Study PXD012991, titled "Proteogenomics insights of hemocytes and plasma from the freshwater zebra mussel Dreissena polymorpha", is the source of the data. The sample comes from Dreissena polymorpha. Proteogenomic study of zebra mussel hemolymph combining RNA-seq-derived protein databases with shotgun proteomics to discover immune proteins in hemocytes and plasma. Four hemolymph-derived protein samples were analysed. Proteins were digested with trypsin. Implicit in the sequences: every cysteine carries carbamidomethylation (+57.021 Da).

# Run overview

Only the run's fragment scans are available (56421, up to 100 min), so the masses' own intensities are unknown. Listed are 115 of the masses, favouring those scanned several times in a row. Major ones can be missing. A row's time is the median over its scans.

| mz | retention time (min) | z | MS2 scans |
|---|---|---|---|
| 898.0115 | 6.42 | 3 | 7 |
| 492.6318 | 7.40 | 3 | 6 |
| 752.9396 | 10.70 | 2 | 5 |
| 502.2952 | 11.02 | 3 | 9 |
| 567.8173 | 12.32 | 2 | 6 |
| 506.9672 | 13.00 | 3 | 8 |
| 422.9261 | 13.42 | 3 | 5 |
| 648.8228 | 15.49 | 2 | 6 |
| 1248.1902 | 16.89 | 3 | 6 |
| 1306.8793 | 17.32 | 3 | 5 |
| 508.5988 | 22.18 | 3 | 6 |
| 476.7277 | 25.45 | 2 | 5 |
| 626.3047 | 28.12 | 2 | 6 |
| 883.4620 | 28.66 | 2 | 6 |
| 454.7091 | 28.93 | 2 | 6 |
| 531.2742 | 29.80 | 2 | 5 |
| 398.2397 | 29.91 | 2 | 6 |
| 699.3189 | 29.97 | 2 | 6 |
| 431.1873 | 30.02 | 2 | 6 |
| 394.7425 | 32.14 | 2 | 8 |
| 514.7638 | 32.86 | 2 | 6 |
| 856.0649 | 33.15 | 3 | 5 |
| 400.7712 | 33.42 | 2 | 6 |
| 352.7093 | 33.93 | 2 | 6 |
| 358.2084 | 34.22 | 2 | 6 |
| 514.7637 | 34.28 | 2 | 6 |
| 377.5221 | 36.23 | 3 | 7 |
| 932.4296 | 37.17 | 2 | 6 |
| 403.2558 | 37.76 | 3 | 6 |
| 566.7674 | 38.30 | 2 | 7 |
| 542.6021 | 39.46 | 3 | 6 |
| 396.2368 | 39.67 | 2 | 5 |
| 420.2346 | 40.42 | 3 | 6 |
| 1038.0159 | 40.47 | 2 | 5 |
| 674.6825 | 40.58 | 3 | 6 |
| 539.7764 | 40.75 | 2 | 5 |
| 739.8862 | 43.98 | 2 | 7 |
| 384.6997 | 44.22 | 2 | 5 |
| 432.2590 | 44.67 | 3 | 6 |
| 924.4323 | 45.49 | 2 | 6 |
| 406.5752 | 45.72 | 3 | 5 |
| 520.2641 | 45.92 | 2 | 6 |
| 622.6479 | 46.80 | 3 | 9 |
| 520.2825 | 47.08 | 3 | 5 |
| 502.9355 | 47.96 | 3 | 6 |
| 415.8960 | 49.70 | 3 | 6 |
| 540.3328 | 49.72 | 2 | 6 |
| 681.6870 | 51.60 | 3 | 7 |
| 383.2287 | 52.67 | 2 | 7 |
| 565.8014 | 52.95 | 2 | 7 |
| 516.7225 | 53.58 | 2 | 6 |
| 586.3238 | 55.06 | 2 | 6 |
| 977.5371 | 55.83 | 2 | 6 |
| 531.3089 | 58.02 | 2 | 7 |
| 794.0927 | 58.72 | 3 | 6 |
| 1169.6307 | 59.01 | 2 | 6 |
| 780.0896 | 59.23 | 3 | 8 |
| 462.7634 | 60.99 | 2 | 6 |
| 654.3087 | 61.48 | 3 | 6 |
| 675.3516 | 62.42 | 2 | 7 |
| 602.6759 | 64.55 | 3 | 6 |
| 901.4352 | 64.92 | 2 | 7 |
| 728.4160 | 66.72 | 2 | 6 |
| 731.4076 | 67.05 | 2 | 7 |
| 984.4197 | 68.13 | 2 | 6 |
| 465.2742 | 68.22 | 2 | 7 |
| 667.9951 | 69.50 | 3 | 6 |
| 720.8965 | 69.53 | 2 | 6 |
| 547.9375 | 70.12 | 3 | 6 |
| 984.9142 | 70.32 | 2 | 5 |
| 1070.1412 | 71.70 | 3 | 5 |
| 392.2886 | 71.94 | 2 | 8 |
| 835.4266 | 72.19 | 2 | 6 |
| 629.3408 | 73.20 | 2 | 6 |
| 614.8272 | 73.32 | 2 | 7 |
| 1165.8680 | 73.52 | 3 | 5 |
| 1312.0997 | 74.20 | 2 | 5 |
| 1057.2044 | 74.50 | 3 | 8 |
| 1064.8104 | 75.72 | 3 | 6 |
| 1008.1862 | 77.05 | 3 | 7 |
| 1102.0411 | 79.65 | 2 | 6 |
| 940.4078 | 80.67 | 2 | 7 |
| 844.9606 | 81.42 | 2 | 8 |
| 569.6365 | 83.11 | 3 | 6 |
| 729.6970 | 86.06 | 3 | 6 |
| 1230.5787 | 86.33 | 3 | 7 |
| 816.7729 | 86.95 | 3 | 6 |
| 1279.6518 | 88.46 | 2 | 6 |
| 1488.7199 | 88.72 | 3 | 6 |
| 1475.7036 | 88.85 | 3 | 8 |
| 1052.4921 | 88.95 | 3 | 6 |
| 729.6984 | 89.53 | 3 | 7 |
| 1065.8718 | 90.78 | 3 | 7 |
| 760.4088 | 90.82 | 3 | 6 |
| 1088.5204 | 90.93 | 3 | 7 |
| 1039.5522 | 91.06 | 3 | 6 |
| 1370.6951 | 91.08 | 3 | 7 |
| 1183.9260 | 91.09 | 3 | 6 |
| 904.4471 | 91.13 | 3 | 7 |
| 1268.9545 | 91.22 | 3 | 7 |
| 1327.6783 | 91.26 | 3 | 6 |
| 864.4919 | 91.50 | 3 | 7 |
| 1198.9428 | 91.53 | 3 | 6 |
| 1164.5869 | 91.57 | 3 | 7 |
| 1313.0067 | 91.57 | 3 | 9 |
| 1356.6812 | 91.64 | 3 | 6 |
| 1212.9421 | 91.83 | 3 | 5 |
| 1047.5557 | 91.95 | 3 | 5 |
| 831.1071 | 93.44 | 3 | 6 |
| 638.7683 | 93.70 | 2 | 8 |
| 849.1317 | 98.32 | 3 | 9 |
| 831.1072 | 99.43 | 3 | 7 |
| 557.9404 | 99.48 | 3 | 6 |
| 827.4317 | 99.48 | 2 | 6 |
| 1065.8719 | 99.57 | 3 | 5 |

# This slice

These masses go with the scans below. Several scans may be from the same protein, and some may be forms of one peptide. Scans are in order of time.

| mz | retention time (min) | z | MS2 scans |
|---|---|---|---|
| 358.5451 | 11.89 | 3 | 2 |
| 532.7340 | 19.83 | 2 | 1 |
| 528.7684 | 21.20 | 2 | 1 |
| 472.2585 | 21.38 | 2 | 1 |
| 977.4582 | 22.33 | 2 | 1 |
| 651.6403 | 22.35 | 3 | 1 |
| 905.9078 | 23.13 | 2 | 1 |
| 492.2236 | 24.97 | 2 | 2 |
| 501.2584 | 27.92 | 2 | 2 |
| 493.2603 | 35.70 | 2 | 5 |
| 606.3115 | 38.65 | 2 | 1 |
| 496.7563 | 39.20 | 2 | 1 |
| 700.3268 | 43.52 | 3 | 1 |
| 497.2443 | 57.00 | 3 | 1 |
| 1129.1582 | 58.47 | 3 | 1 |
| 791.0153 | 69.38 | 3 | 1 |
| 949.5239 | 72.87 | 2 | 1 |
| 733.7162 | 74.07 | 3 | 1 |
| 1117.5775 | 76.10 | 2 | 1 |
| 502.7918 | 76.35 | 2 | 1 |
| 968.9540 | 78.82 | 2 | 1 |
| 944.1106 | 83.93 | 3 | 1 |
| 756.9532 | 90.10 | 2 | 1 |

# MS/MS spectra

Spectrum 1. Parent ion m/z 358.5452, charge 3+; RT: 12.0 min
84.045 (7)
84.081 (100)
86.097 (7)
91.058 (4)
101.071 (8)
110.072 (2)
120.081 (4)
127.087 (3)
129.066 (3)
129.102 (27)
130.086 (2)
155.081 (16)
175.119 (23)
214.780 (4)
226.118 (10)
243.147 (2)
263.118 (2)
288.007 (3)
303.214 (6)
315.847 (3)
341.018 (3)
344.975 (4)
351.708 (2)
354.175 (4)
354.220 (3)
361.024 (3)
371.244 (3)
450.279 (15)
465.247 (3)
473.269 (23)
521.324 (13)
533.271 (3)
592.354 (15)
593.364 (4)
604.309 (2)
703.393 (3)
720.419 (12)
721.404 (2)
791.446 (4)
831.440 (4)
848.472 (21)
First choice: KPGAQAAFKR (prob. 99%)
Matched peaks:
175.119 → y1
303.214 → y2
450.279 → y3
521.324 → y4
592.354 → y5
720.419 → y6
791.446 → y7
848.472 → y8
473.269 → y9^2
315.847 → y9^3
354.220 → b4
703.393 → y6-17
831.440 → y8-17
465.247 → b5-17
226.118 → internal-PGA
354.175 → internal-PGAQ
84.045 → imm Q-17
84.081 → imm K-17
101.071 → imm Q
120.081 → imm F

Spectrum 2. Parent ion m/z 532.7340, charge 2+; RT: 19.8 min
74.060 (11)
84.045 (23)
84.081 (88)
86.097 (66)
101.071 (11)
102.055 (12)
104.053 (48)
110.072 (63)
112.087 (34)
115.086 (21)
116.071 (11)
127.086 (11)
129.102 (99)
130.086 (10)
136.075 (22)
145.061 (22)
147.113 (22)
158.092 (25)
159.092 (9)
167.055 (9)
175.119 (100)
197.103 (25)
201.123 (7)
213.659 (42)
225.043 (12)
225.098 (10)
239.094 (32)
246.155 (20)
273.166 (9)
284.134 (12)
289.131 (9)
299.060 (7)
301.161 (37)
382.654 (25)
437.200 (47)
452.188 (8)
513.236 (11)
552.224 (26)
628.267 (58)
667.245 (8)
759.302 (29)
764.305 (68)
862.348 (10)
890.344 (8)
First choice: SGRPDDMMR (prob. 99%)
Matched peaks:
175.119 → y1
437.200 → y3
552.224 → y4
667.245 → y5
764.305 → y6
382.654 → y6^2
145.061 → b2
301.161 → b3
513.236 → b5
628.267 → b6
759.302 → b7
890.344 → b8
158.092 → y1-17
289.131 → y2-17
452.188 → y7-17^2
284.134 → b3-17
273.166 → a3
862.348 → a8
104.053 → imm M
112.087 → imm R-17

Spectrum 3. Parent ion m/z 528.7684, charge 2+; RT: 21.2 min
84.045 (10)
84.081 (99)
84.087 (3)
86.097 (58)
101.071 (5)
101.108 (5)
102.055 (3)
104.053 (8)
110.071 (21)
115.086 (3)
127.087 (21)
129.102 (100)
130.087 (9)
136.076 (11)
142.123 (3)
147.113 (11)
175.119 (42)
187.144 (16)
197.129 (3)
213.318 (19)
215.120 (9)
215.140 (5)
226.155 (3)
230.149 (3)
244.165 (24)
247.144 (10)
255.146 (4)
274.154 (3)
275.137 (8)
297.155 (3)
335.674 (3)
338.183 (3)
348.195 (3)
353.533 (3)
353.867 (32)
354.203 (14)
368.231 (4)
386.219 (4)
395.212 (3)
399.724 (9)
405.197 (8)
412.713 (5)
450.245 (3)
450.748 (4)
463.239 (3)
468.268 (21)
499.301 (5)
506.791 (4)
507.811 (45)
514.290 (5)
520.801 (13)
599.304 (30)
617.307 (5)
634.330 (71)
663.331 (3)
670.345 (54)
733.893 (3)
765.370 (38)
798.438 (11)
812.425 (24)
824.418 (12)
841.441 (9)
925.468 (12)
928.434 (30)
First choice: KYMPAQYR (prob. 99%)
Matched peaks:
175.119 → y1
338.183 → y2
634.330 → y5
765.370 → y6
928.434 → y7
617.307 → y5-17
274.154 → b2-18
275.137 → b2-17
405.197 → b3-18
101.108 → a1
395.212 → a3
297.155 → internal-PAQ
84.045 → imm Q-17
84.081 → imm K-17
101.071 → imm Q
104.053 → imm M
136.076 → imm Y

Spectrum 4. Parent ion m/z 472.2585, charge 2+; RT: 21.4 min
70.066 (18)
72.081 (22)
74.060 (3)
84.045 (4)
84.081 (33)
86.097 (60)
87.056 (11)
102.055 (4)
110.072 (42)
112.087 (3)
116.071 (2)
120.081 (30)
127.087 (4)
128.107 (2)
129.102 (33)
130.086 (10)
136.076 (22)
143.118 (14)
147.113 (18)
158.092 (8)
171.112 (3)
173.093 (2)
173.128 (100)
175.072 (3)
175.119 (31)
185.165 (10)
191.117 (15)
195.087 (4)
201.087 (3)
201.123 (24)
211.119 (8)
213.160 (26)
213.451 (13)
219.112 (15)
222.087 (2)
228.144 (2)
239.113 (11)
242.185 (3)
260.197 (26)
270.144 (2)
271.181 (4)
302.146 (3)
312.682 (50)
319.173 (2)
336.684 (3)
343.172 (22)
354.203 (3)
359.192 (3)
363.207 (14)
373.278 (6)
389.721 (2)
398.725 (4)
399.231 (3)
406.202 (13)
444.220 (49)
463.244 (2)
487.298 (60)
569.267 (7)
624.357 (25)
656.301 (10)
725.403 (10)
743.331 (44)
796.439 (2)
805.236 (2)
First choice: FATHGAALR (prob. 95%)
Matched peaks:
175.119 → y1
487.298 → y5
624.357 → y6
312.682 → y6^2
725.403 → y7
363.207 → y7^2
796.439 → y8
398.725 → y8^2
219.112 → b2
158.092 → y1-17
354.203 → y7-18^2
389.721 → y8-18^2
302.146 → b3-18
191.117 → a2
74.060 → imm T
86.097 → imm L/I
110.072 → imm H
112.087 → imm R-17
120.081 → imm F
Probable second peptide in the scan: SLSSYSGSR/2 at m/z 472.23, with b2 201.123, y3 319.173, y4 406.202, y5 569.267, y6 656.301, y7 743.331

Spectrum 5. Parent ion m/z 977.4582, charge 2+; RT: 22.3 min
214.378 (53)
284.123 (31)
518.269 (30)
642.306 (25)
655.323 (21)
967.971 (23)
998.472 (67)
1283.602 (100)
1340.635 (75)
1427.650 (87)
First choice: LPDAESGPSTGGGTAHGGGTAR via the M+1 peak (prob. 90%)
Matched peaks:
518.269 → y6
655.323 → y7
998.472 → y12
1283.602 → y15
642.306 → y15^2
1340.635 → y16
1427.650 → y17
284.123 → internal-PDA

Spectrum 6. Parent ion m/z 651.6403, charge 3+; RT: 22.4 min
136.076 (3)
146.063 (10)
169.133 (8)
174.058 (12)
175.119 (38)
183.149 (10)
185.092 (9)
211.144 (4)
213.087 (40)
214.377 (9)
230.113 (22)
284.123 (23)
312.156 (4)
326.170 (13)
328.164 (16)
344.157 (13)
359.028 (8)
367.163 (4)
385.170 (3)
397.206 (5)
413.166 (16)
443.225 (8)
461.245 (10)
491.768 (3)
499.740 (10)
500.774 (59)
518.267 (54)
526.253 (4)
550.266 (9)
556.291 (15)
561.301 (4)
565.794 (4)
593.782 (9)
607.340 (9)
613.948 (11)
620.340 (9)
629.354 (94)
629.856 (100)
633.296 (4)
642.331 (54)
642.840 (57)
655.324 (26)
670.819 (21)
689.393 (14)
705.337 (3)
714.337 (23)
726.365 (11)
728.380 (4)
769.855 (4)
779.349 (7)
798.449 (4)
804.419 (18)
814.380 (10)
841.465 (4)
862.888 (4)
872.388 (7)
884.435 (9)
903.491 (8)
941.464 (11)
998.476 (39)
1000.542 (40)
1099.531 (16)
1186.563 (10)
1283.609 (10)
First choice: LPDAESGPSTGGGTAHGGGTAR (prob. 99%)
Matched peaks:
175.119 → y1
461.245 → y5
518.267 → y6
655.324 → y7
328.164 → y7^2
726.365 → y8
884.435 → y10
941.464 → y11
998.476 → y12
499.740 → y12^2
1099.531 → y13
550.266 → y13^2
1186.563 → y14
593.782 → y14^2
1283.609 → y15
670.819 → y16^2
714.337 → y17^2
814.380 → y19^2
613.948 → y21^3
211.144 → b2
326.170 → b3
397.206 → b4
526.253 → b5
633.296 → y15-18^2
705.337 → y17-18^2
769.855 → y18-18^2
862.888 → y20-18^2
183.149 → a2
230.113 → internal-GTA
284.123 → internal-PDA
413.166 → internal-PDAE

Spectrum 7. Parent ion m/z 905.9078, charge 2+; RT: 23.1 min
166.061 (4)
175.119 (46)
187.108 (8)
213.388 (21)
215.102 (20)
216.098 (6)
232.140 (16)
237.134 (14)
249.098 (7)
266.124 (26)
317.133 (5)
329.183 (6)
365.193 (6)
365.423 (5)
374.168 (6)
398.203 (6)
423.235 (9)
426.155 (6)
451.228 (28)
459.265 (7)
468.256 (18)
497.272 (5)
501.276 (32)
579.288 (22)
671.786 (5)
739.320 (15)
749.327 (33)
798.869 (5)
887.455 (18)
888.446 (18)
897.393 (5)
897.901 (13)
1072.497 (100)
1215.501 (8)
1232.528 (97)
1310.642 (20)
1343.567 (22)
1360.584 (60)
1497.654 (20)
First choice: DVVHQCPNCNQQVGR (prob. 99%)
Matched peaks:
175.119 → y1
232.140 → y2
459.265 → y4
1072.497 → y9
1232.528 → y10
1360.584 → y11
1497.654 → y12
749.327 → y12^2
798.869 → y13^2
215.102 → b2
451.228 → b4
579.288 → b5
739.320 → b6
1215.501 → y10-17
1343.567 → y11-17
187.108 → a2
423.235 → a4
897.393 → parent-17^2
237.134 → internal-VH
266.124 → internal-HQ
365.193 → internal-VHQ
426.155 → internal-HQC

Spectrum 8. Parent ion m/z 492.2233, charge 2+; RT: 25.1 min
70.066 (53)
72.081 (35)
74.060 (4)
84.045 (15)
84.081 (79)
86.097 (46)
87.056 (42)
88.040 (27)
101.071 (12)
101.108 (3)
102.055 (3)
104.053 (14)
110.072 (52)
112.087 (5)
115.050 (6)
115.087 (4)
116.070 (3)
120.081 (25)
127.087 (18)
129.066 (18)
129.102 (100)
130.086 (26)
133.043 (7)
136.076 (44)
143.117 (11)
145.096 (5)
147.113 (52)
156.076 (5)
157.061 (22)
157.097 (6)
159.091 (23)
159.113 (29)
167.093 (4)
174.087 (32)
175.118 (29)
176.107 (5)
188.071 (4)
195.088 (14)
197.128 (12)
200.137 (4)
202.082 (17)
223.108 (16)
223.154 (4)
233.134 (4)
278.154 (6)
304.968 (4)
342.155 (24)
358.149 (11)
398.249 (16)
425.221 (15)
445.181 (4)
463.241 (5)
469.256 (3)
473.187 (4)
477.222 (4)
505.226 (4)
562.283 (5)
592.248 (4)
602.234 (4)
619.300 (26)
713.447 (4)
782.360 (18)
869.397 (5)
First choice: NSYGHFMK (prob. 99%)
Matched peaks:
147.113 → y1
278.154 → y2
425.221 → y3
562.283 → y4
619.300 → y5
782.360 → y6
869.397 → y7
202.082 → b2
129.102 → y1-18
130.086 → y1-17
87.056 → a1
174.087 → a2
342.155 → internal-GHF
358.149 → internal-YGH
445.181 → internal-SYGH
84.081 → imm K-17
101.108 → imm K
104.053 → imm M
110.072 → imm H
120.081 → imm F
136.076 → imm Y

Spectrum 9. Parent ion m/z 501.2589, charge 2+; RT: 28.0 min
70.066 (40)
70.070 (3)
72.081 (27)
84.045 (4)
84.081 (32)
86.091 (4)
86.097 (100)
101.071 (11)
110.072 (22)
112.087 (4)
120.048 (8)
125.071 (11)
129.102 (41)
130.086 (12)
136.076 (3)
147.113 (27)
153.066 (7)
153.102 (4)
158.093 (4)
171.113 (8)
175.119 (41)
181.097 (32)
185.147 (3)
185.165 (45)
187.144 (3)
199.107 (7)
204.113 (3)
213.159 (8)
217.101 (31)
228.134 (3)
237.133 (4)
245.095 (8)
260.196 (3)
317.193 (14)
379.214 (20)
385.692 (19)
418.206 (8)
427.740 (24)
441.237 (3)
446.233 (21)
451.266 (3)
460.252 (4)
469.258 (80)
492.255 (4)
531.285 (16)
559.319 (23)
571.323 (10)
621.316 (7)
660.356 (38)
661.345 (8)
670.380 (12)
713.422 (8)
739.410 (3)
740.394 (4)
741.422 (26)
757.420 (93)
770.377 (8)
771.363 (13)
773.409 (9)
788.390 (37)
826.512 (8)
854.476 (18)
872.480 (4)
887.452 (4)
First choice: M[Oxidation]PPTIEAAR (prob. 99%)
Matched peaks:
175.119 → y1
317.193 → y3
446.233 → y4
559.319 → y5
757.420 → y7
379.214 → y7^2
854.476 → y8
427.740 → y8^2
245.095 → b2
158.093 → y1-17
739.410 → y7-18
740.394 → y7-17
181.097 → b2-64
120.048 → a1
217.101 → a2
469.258 → parent-64^2
492.255 → parent-18^2
171.113 → internal-PT-28
199.107 → internal-PT
441.237 → internal-PTIE
70.066 → imm P
84.045 → imm E-18
86.097 → imm L/I
112.087 → imm R-17

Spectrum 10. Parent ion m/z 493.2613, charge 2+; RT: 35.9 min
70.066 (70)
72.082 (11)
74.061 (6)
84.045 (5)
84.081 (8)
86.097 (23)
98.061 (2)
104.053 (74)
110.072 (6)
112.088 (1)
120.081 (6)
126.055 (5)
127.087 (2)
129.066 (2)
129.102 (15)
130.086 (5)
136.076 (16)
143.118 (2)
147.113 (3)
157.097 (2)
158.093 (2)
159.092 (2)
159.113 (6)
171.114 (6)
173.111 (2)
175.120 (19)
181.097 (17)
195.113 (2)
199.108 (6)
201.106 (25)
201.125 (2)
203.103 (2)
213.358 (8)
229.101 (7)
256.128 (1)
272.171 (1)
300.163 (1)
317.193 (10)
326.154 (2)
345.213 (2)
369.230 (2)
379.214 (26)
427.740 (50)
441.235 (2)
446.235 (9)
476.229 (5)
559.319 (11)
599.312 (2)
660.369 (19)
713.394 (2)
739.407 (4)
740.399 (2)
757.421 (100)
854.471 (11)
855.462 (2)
Relative to scan 9, the neutral mass is about 16.00 Da lighter. Recurring here: that scan's y1, y3, y4, y5, y7, y7^2, y8 and y8^2. Shifted by that mass: that scan's b2 to 229.101.
First choice: MPPTIEAAR (prob. 99%)
Matched peaks:
175.120 → y1
317.193 → y3
446.235 → y4
559.319 → y5
660.369 → y6
757.421 → y7
379.214 → y7^2
854.471 → y8
427.740 → y8^2
229.101 → b2
326.154 → b3
158.093 → y1-17
300.163 → y3-17
739.407 → y7-18
740.399 → y7-17
201.106 → a2
171.114 → internal-PT-28
181.097 → internal-PT-18
195.113 → internal-PP
199.108 → internal-PT
441.235 → internal-PTIE
70.066 → imm P
74.061 → imm T
84.045 → imm E-18
86.097 → imm L/I
104.053 → imm M
112.088 → imm R-17

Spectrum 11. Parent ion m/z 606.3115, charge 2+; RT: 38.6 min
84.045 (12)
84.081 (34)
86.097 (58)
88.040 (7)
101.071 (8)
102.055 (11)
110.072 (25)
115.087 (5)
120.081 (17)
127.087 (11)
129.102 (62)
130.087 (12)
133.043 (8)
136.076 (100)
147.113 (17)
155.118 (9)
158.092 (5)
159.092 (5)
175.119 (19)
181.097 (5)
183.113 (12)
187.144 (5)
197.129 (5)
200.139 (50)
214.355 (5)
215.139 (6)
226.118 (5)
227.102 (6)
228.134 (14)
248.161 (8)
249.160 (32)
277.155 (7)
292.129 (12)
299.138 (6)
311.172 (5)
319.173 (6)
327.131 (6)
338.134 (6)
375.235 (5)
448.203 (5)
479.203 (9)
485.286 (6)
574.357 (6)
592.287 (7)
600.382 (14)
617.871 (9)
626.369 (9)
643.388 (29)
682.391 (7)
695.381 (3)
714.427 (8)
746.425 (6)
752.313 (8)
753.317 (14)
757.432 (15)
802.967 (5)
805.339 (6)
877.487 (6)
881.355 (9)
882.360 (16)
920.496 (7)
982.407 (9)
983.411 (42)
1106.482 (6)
First choice: AGYYNPK[Carbamyl]LSR (prob. 75%)
Matched peaks:
175.119 → y1
375.235 → y3
643.388 → y5
757.432 → y6
920.496 → y7
292.129 → b3
158.092 → y1-17
626.369 → y5-17
101.071 → a2
86.097 → imm L/I
136.076 → imm Y

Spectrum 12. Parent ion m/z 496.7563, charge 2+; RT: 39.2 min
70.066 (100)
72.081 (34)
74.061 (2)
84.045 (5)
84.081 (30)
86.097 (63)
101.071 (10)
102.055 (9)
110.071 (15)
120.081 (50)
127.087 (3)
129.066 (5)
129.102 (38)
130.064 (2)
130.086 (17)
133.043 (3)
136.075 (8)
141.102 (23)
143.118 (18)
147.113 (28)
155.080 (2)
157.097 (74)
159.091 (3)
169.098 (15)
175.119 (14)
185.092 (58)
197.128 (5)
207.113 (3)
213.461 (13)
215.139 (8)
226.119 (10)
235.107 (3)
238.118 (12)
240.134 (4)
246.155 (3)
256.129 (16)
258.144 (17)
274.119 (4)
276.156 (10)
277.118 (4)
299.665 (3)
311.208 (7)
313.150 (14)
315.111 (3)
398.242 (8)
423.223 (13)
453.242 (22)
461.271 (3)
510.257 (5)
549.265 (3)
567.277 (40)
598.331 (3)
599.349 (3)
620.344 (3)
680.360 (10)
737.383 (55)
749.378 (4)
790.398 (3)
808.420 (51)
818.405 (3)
First choice: SPAGIGSFEK (prob. 99%)
Matched peaks:
147.113 → y1
276.156 → y2
423.223 → y3
510.257 → y4
567.277 → y5
680.360 → y6
737.383 → y7
808.420 → y8
453.242 → y9^2
185.092 → b2
256.129 → b3
313.150 → b4
129.102 → y1-18
130.086 → y1-17
258.144 → y2-18
549.265 → y5-18
238.118 → b3-18
157.097 → a2
101.071 → internal-AG-28
129.066 → internal-AG
141.102 → internal-PA-28
169.098 → internal-PA
207.113 → internal-SF-28
226.119 → internal-PAG
235.107 → internal-SF
277.118 → internal-FE
70.066 → imm P
84.045 → imm E-18
84.081 → imm K-17
86.097 → imm L/I
102.055 → imm E
120.081 → imm F

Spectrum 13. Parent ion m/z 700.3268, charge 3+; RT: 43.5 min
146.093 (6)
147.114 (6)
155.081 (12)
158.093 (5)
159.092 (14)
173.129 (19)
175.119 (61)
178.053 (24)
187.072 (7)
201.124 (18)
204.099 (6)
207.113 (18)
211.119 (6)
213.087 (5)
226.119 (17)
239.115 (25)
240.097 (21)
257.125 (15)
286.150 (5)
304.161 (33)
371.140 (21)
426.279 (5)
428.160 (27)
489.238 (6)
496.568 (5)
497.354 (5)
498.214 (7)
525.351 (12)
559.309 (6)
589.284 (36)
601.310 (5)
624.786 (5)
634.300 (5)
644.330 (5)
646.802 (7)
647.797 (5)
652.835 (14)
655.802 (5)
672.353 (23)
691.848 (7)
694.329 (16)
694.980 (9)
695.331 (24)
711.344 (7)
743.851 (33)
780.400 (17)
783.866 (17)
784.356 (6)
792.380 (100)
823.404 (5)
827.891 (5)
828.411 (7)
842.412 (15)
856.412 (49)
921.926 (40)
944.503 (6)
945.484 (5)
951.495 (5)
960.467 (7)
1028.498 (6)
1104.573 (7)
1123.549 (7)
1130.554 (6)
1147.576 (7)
First choice: QQMGAPPPDSLMRQEEER (prob. 99%)
Matched peaks:
175.119 → y1
304.161 → y2
589.284 → y9^2
646.802 → y10^2
695.331 → y11^2
743.851 → y12^2
792.380 → y13^2
827.891 → y14^2
856.412 → y15^2
921.926 → y16^2
257.125 → b2
158.093 → y1-17
286.150 → y2-18
828.411 → y6-18
783.866 → y13-17^2
239.115 → b2-18
240.097 → b2-17
371.140 → b3-17
428.160 → b4-17
498.214 → b5-18
694.329 → parent-18^3
173.129 → internal-SL-28
201.124 → internal-SL
213.087 → internal-PD
226.119 → internal-GAP

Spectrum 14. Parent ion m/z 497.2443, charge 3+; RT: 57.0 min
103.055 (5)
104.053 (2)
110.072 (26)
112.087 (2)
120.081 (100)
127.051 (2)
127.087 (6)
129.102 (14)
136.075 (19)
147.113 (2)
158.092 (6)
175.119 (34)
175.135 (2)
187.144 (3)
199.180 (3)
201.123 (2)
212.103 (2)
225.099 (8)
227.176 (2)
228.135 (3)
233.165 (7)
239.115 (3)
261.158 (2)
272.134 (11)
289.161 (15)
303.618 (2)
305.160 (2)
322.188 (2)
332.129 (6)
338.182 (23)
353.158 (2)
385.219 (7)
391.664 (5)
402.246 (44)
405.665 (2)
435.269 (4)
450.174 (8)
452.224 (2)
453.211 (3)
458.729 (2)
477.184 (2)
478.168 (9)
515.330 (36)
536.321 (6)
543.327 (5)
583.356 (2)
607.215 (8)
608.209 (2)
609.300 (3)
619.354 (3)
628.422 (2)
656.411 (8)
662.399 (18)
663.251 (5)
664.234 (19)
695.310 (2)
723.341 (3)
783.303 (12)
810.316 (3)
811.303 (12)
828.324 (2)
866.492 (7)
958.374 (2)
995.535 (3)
First choice: QNDHEGFFLINR (prob. 99%)
Matched peaks:
175.119 → y1
289.161 → y2
402.246 → y3
515.330 → y4
662.399 → y5
866.492 → y7
995.535 → y8
828.324 → b7
158.092 → y1-17
272.134 → y2-17
385.219 → y3-17
225.099 → b2-18
477.184 → b4-18
478.168 → b4-17
607.215 → b5-17
303.618 → b5-18^2
663.251 → b6-18
664.234 → b6-17
332.129 → b6-18^2
810.316 → b7-18
811.303 → b7-17
405.665 → b7-18^2
958.374 → b8-17
199.180 → internal-LI-28
227.176 → internal-LI
228.135 → internal-IN
233.165 → internal-FL-28
261.158 → internal-FL
110.072 → imm H
112.087 → imm R-17
120.081 → imm F

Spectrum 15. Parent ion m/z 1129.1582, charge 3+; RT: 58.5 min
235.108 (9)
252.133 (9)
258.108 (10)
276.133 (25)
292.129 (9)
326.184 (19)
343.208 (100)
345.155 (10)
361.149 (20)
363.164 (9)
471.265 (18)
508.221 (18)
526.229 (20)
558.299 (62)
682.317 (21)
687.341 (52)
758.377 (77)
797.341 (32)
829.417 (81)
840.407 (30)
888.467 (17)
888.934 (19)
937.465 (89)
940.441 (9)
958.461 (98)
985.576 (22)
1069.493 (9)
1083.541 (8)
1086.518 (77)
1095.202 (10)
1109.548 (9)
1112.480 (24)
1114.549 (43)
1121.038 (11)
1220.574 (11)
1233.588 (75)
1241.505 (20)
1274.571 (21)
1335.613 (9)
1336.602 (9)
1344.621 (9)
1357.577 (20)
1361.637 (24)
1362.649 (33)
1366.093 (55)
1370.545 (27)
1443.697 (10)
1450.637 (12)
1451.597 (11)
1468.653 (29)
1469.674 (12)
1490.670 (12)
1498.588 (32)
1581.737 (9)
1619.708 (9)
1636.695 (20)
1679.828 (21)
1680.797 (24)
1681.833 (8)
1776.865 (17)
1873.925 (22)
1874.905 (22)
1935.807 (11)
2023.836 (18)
First choice: AFSYQPPRTDDDDEEEEQFQEAAESQPAR (prob. 90%)
Matched peaks:
343.208 → y3
471.265 → y4
558.299 → y5
687.341 → y6
758.377 → y7
829.417 → y8
958.461 → y9
1086.518 → y10
1233.588 → y11
1361.637 → y12
1490.670 → y13
1619.708 → y14
326.184 → y3-17
940.441 → y9-18
1069.493 → y10-17
1344.621 → y12-17
235.108 → internal-FS
258.108 → internal-EQ
276.133 → internal-QF
292.129 → internal-YQ
526.229 → internal-FSYQ
682.317 → internal-PPRTDD
1362.649 → y12 13C

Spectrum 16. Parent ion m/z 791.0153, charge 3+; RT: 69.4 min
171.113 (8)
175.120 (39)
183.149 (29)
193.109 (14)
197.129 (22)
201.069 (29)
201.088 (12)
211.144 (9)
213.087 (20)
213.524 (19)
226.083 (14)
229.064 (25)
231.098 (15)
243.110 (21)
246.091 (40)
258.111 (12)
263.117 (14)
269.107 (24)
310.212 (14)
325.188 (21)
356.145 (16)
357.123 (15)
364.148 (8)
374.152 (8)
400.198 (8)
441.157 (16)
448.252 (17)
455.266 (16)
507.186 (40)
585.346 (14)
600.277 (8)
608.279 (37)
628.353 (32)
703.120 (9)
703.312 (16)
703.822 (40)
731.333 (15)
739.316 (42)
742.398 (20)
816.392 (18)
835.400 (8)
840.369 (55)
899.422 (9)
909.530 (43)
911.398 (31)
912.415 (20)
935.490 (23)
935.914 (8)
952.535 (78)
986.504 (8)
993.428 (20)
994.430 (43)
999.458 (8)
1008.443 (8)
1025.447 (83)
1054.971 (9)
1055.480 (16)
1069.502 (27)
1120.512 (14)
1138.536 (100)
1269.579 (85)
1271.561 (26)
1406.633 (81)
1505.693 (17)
First choice: MNQEAEYVHMLNATMCATTR (prob. 99%)
Matched peaks:
175.120 → y1
448.252 → y4
608.279 → y5
739.316 → y6
840.369 → y7
911.398 → y8
1025.447 → y9
1138.536 → y10
1269.579 → y11
1406.633 → y12
703.822 → y12^2
1505.693 → y13
899.422 → y15^2
999.458 → y17^2
1120.512 → y19^2
246.091 → b2
374.152 → b3
1008.443 → y9-17
1054.971 → y18-17^2
229.064 → b2-17
356.145 → b3-18
357.123 → b3-17
201.088 → internal-EA
243.110 → internal-NQ
258.111 → internal-QE
269.107 → internal-HM
400.198 → internal-YVH
1055.480 → y18-17^2 13C

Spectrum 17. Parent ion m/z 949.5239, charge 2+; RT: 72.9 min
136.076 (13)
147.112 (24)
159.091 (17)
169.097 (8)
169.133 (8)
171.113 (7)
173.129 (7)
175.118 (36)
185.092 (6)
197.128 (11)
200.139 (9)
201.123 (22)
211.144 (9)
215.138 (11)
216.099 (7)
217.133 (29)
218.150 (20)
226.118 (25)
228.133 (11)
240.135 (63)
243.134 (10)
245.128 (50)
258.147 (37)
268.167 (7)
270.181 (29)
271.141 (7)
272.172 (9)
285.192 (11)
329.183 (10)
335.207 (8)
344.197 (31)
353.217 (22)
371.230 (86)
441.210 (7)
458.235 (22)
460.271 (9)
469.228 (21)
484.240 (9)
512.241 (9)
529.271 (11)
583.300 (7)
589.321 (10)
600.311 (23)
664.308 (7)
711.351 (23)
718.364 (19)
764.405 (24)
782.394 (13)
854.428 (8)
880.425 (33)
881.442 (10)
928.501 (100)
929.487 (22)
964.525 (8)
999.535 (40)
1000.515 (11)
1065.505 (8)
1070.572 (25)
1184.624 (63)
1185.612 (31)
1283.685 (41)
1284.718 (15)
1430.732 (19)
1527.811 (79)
First choice: EKLPFVNAAPIEELEAK (prob. 90%)
Matched peaks:
147.112 → y1
218.150 → y2
460.271 → y4
589.321 → y5
718.364 → y6
928.501 → y8
999.535 → y9
1070.572 → y10
1184.624 → y11
1283.685 → y12
1430.732 → y13
1527.811 → y14
764.405 → y14^2
258.147 → b2
371.230 → b3
200.139 → y2-18
201.123 → y2-17
329.183 → y3-18
240.135 → b2-18
353.217 → b3-18
169.097 → internal-AP
211.144 → internal-LP
215.138 → internal-IE-28
217.133 → internal-PF-28
243.134 → internal-IE
245.128 → internal-PF
344.197 → internal-PFV
469.228 → internal-PIEE
600.311 → internal-PFVNAA

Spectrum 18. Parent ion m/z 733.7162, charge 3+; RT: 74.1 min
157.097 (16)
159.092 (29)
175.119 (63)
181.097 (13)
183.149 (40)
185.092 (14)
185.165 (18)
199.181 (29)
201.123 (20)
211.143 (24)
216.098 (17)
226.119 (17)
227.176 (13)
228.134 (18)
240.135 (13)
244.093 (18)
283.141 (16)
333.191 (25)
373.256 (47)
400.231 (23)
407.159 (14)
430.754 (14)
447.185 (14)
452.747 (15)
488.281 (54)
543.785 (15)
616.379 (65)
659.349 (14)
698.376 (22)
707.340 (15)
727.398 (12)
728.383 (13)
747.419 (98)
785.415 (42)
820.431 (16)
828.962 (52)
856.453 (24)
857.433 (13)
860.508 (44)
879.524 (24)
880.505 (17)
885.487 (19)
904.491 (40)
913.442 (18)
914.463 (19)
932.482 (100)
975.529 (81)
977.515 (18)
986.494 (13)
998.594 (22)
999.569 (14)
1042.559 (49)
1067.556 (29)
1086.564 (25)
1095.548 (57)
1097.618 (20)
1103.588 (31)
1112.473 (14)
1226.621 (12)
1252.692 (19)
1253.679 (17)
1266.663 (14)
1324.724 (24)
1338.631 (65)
First choice: ILERGESFYQDLMKDVVR via the M+1 peak (prob. 99%)
Matched peaks:
175.119 → y1
373.256 → y3
488.281 → y4
616.379 → y5
747.419 → y6
860.508 → y7
430.754 → y7^2
975.529 → y8
1103.588 → y9
227.176 → b2
785.415 → b7
932.482 → b8
1095.548 → b9
1338.631 → b11
913.442 → b15^2
1086.564 → y9-17
543.785 → y9-17^2
199.181 → a2
904.491 → a8
1067.556 → a9
216.098 → internal-QD-28
244.093 → internal-QD
407.159 → internal-YQD

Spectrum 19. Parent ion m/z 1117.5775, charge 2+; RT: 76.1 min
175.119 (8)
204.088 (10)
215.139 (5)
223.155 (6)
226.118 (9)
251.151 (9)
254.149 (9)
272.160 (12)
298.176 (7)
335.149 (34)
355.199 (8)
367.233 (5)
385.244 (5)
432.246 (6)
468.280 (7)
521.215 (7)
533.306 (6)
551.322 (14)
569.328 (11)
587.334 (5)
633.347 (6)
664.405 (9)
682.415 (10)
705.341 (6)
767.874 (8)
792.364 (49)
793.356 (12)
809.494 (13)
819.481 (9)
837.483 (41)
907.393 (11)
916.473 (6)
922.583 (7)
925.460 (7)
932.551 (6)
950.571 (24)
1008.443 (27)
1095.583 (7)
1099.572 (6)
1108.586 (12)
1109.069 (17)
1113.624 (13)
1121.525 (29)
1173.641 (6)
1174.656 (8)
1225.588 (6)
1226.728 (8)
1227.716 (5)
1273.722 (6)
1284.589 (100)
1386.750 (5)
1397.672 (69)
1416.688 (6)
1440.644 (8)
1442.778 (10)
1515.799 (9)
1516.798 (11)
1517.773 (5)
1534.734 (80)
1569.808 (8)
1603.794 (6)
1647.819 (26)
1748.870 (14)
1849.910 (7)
First choice: LGTLTTLHIYLTDSALADRC (prob. 99%)
Matched peaks:
335.149 → y2
521.215 → y4
705.341 → y6
792.364 → y7
907.393 → y8
1008.443 → y9
1121.525 → y10
1284.589 → y11
1397.672 → y12
1534.734 → y13
767.874 → y13^2
1647.819 → y14
1748.870 → y15
1849.910 → y16
925.460 → y16^2
272.160 → b3
385.244 → b4
587.334 → b6
837.483 → b8
950.571 → b9
1113.624 → b10
1226.728 → b11
1442.778 → b13
254.149 → b3-18
367.233 → b4-18
468.280 → b5-18
569.328 → b6-18
682.415 → b7-18
819.481 → b8-18
932.551 → b9-18
809.494 → a8
1108.586 → parent-18^2
1109.069 → parent-17^2
215.139 → internal-TL
223.155 → internal-LH-28
251.151 → internal-LH

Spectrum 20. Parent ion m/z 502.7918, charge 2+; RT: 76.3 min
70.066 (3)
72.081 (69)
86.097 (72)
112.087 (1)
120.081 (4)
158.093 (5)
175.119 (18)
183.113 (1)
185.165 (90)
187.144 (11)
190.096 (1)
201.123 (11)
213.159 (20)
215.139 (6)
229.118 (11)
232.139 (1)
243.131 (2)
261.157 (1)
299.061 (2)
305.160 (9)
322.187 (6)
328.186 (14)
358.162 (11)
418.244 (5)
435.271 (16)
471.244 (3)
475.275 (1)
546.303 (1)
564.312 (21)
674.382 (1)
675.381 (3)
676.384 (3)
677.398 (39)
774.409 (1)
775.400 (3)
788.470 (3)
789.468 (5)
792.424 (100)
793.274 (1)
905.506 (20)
First choice: VLDIELFR (prob. 99%)
Matched peaks:
175.119 → y1
322.187 → y2
435.271 → y3
564.312 → y4
677.398 → y5
792.424 → y6
905.506 → y7
213.159 → b2
328.186 → b3
158.093 → y1-17
305.160 → y2-17
418.244 → y3-17
546.303 → y4-18
774.409 → y6-18
775.400 → y6-17
185.165 → a2
201.123 → internal-LD-28
229.118 → internal-LD
261.157 → internal-LF
358.162 → internal-DIE
471.244 → internal-LDIE
72.081 → imm V
86.097 → imm L/I
112.087 → imm R-17
120.081 → imm F

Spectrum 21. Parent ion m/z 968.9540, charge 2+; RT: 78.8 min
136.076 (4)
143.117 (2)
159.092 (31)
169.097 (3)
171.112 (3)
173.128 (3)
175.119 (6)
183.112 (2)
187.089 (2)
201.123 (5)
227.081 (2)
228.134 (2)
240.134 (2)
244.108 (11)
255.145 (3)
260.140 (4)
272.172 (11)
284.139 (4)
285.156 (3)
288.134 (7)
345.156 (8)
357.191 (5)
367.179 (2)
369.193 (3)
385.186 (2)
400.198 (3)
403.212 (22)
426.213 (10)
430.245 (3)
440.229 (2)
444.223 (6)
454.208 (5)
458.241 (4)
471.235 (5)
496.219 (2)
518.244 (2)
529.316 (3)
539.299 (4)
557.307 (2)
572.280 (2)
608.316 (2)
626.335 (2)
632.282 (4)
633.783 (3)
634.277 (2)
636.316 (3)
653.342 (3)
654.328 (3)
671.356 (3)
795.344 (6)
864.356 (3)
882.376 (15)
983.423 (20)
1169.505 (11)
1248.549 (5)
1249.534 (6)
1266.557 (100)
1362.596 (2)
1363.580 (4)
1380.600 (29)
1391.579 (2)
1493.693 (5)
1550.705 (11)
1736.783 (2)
First choice: VTWGLNPWTSYNDMPR (prob. 99%)
Matched peaks:
175.119 → y1
272.172 → y2
403.212 → y3
518.244 → y4
632.282 → y5
795.344 → y6
882.376 → y7
983.423 → y8
1169.505 → y9
1266.557 → y10
633.783 → y10^2
1380.600 → y11
1493.693 → y12
1550.705 → y13
1736.783 → y14
201.123 → b2
444.223 → b4
557.307 → b5
671.356 → b6
255.145 → y2-17
1248.549 → y10-18
1249.534 → y10-17
1362.596 → y11-18
1363.580 → y11-17
183.112 → b2-18
369.193 → b3-18
426.213 → b4-18
539.299 → b5-18
653.342 → b6-18
654.328 → b6-17
173.128 → a2
529.316 → a5
143.117 → internal-GL-28
171.112 → internal-GL
228.134 → internal-LN
244.108 → internal-WG
260.140 → internal-TW-28
284.139 → internal-PW
285.156 → internal-GLN
288.134 → internal-TW
345.156 → internal-TWG
357.191 → internal-WGL
367.179 → internal-PWT-18
385.186 → internal-PWT
458.241 → internal-TWGL
471.235 → internal-WGLN
136.076 → imm Y
159.092 → imm W

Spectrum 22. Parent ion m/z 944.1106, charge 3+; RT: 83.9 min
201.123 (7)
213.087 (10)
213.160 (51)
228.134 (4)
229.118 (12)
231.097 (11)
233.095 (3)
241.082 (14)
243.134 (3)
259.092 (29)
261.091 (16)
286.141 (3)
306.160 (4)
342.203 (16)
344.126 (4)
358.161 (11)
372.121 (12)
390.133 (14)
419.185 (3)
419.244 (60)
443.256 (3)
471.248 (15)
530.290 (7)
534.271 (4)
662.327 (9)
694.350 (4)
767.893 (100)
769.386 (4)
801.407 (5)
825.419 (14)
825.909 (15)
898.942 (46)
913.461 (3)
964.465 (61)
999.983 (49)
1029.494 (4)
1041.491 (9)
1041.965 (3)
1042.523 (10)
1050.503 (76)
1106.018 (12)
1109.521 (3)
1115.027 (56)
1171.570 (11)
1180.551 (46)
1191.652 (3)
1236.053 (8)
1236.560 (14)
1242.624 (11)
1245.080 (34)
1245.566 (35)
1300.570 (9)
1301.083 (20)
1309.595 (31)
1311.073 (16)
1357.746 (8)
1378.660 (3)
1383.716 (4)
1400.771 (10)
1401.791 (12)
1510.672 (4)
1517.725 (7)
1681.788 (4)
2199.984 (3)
First choice: LVEEMETAMFDFQAEQIRQDLMR (prob. 99%)
Matched peaks:
306.160 → y2
419.244 → y3
534.271 → y4
662.327 → y5
530.290 → y8^2
767.893 → y12^2
898.942 → y14^2
964.465 → y15^2
999.983 → y16^2
1050.503 → y17^2
1115.027 → y18^2
1180.551 → y19^2
1245.080 → y20^2
1309.595 → y21^2
213.160 → b2
342.203 → b3
471.248 → b4
801.407 → y6-17
1242.624 → y10-17
1041.491 → y17-18^2
1106.018 → y18-18^2
1236.053 → y20-18^2
1236.560 → y20-17^2
1300.570 → y21-18^2
1301.083 → y21-17^2
201.123 → internal-VE-28
213.087 → internal-ET-18
229.118 → internal-VE
231.097 → internal-ET
233.095 → internal-EM-28
241.082 → internal-EE-18
259.092 → internal-EE
261.091 → internal-EM
358.161 → internal-VEE
372.121 → internal-EEM-18
390.133 → internal-EEM

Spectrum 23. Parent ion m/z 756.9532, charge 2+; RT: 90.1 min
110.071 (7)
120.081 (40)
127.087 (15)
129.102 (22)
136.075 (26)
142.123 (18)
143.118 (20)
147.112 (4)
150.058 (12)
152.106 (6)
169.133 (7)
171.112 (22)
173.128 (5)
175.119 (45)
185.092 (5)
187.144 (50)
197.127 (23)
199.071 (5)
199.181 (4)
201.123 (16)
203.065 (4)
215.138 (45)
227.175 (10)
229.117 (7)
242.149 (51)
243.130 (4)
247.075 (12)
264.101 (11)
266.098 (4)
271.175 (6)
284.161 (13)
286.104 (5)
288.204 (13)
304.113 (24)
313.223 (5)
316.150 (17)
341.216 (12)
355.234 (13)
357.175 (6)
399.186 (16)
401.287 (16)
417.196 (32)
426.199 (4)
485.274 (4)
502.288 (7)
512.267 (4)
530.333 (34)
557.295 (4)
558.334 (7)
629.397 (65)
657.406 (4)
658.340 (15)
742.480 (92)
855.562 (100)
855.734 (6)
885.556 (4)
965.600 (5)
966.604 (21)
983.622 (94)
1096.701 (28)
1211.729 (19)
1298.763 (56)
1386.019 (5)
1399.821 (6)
First choice: LTSDLQLIVELLR (prob. 99%)
Matched peaks:
175.119 → y1
288.204 → y2
401.287 → y3
530.333 → y4
629.397 → y5
742.480 → y6
855.562 → y7
983.622 → y8
1096.701 → y9
1211.729 → y10
1298.763 → y11
1399.821 → y12
215.138 → b2
417.196 → b4
658.340 → b6
271.175 → y2-17
966.604 → y8-17
197.127 → b2-18
284.161 → b3-18
399.186 → b4-18
512.267 → b5-18
187.144 → a2
199.181 → internal-LI-28
201.123 → internal-DL-28
203.065 → internal-SD
227.175 → internal-LI
229.117 → internal-DL
242.149 → internal-LQ
286.104 → internal-TSD-18
304.113 → internal-TSD
316.150 → internal-SDL
355.234 → internal-LQL
357.175 → internal-DLQ

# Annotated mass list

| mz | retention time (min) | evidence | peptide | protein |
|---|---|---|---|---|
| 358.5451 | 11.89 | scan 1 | KPGAQAAFKR | RRM domain-containing protein (A0A9D4D5G6) |
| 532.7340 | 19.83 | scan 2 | SGRPDDMMR | RRM domain-containing protein (A0A9D4D5G6) |
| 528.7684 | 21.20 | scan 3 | KYMPAQYR | serine--tRNA ligase (A0A9D4MSH3) |
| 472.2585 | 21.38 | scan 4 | FATHGAALR | RRM domain-containing protein (A0A9D4D5G6) |
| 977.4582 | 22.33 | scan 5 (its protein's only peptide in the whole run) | LPDAESGPSTGGGTAHGGGTAR via the M+1 peak | JmjC domain-containing protein (A0A9D4QP36) (rests on one peptide) |
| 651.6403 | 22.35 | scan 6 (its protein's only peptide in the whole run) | LPDAESGPSTGGGTAHGGGTAR | JmjC domain-containing protein (A0A9D4QP36) (rests on one peptide) |
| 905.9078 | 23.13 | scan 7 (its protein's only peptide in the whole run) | DVVHQCPNCNQQVGR | LITAF domain-containing protein (A0A9D4RHN4) (rests on one peptide) |
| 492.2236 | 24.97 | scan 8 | NSYGHFMK | Uncharacterized protein (A0A9D4EVD6) |
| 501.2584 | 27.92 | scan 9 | M[Oxidation]PPTIEAAR | Uncharacterized protein (A0A9D4EVD6) |
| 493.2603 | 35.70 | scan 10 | MPPTIEAAR | Uncharacterized protein (A0A9D4EVD6) |
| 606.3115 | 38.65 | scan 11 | AGYYNPK[Carbamyl]LSR (uncertain) | arginine--tRNA ligase (A0A9D4K7R2), if the peptide is right |
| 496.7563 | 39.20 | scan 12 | SPAGIGSFEK | Small ribosomal subunit protein eS19 (A0A9D3YP01) |
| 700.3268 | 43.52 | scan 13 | QQMGAPPPDSLMRQEEER | RRM domain-containing protein (A0A9D4D5G6) |
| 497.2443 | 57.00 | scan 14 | QNDHEGFFLINR | Exportin-2 (A0A9D4BBY9) |
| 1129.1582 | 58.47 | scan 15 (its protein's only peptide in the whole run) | AFSYQPPRTDDDDEEEEQFQEAAESQPAR | COPA/B TPR domain-containing protein (A0A9D3Y0G6) (rests on one peptide) |
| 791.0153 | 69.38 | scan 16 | MNQEAEYVHMLNATMCATTR | serine--tRNA ligase (A0A9D4MSH3) |
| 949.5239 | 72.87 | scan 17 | EKLPFVNAAPIEELEAK | serine--tRNA ligase (A0A9D4MSH3) |
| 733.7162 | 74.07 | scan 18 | ILERGESFYQDLMKDVVR via the M+1 peak | arginine--tRNA ligase (A0A9D4K7R2) |
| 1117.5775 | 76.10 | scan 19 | LGTLTTLHIYLTDSALADRC | Uncharacterized protein (A0A9D4EVD6) |
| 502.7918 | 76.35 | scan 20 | VLDIELFR | serine--tRNA ligase (A0A9D4MSH3) |
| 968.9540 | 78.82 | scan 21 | VTWGLNPWTSYNDMPR | Uncharacterized protein (A0A9D4EVD6) |
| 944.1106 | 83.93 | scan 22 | LVEEMETAMFDFQAEQIRQDLMR | RRM domain-containing protein (A0A9D4D5G6) |
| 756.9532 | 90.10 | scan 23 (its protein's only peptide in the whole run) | LTSDLQLIVELLR | HTH La-type RNA-binding domain-containing protein (A0A9D4I8P4) (rests on one peptide) |

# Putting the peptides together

- Scans 1, 2, 4, 13 and 22: 5 peptides of RRM domain-containing protein (DPMN_046168, A0A9D4D5G6). These scans cover residues 190-198, 245-254, 343-365, 393-410 and 431-439 of its 547 residues.
- Scans 3, 16, 17 and 20: 4 peptides of serine--tRNA ligase (DPMN_004336, A0A9D4MSH3). These scans cover residues 2-9, 415-434 and 457-481 of its 515 residues.
- Scans 8, 9, 10, 19 and 21: 4 peptides of Uncharacterized protein (DPMN_165469, A0A9D4EVD6). These scans cover residues 35-50, 183-191, 256-263 and 272-291 of its 291 residues.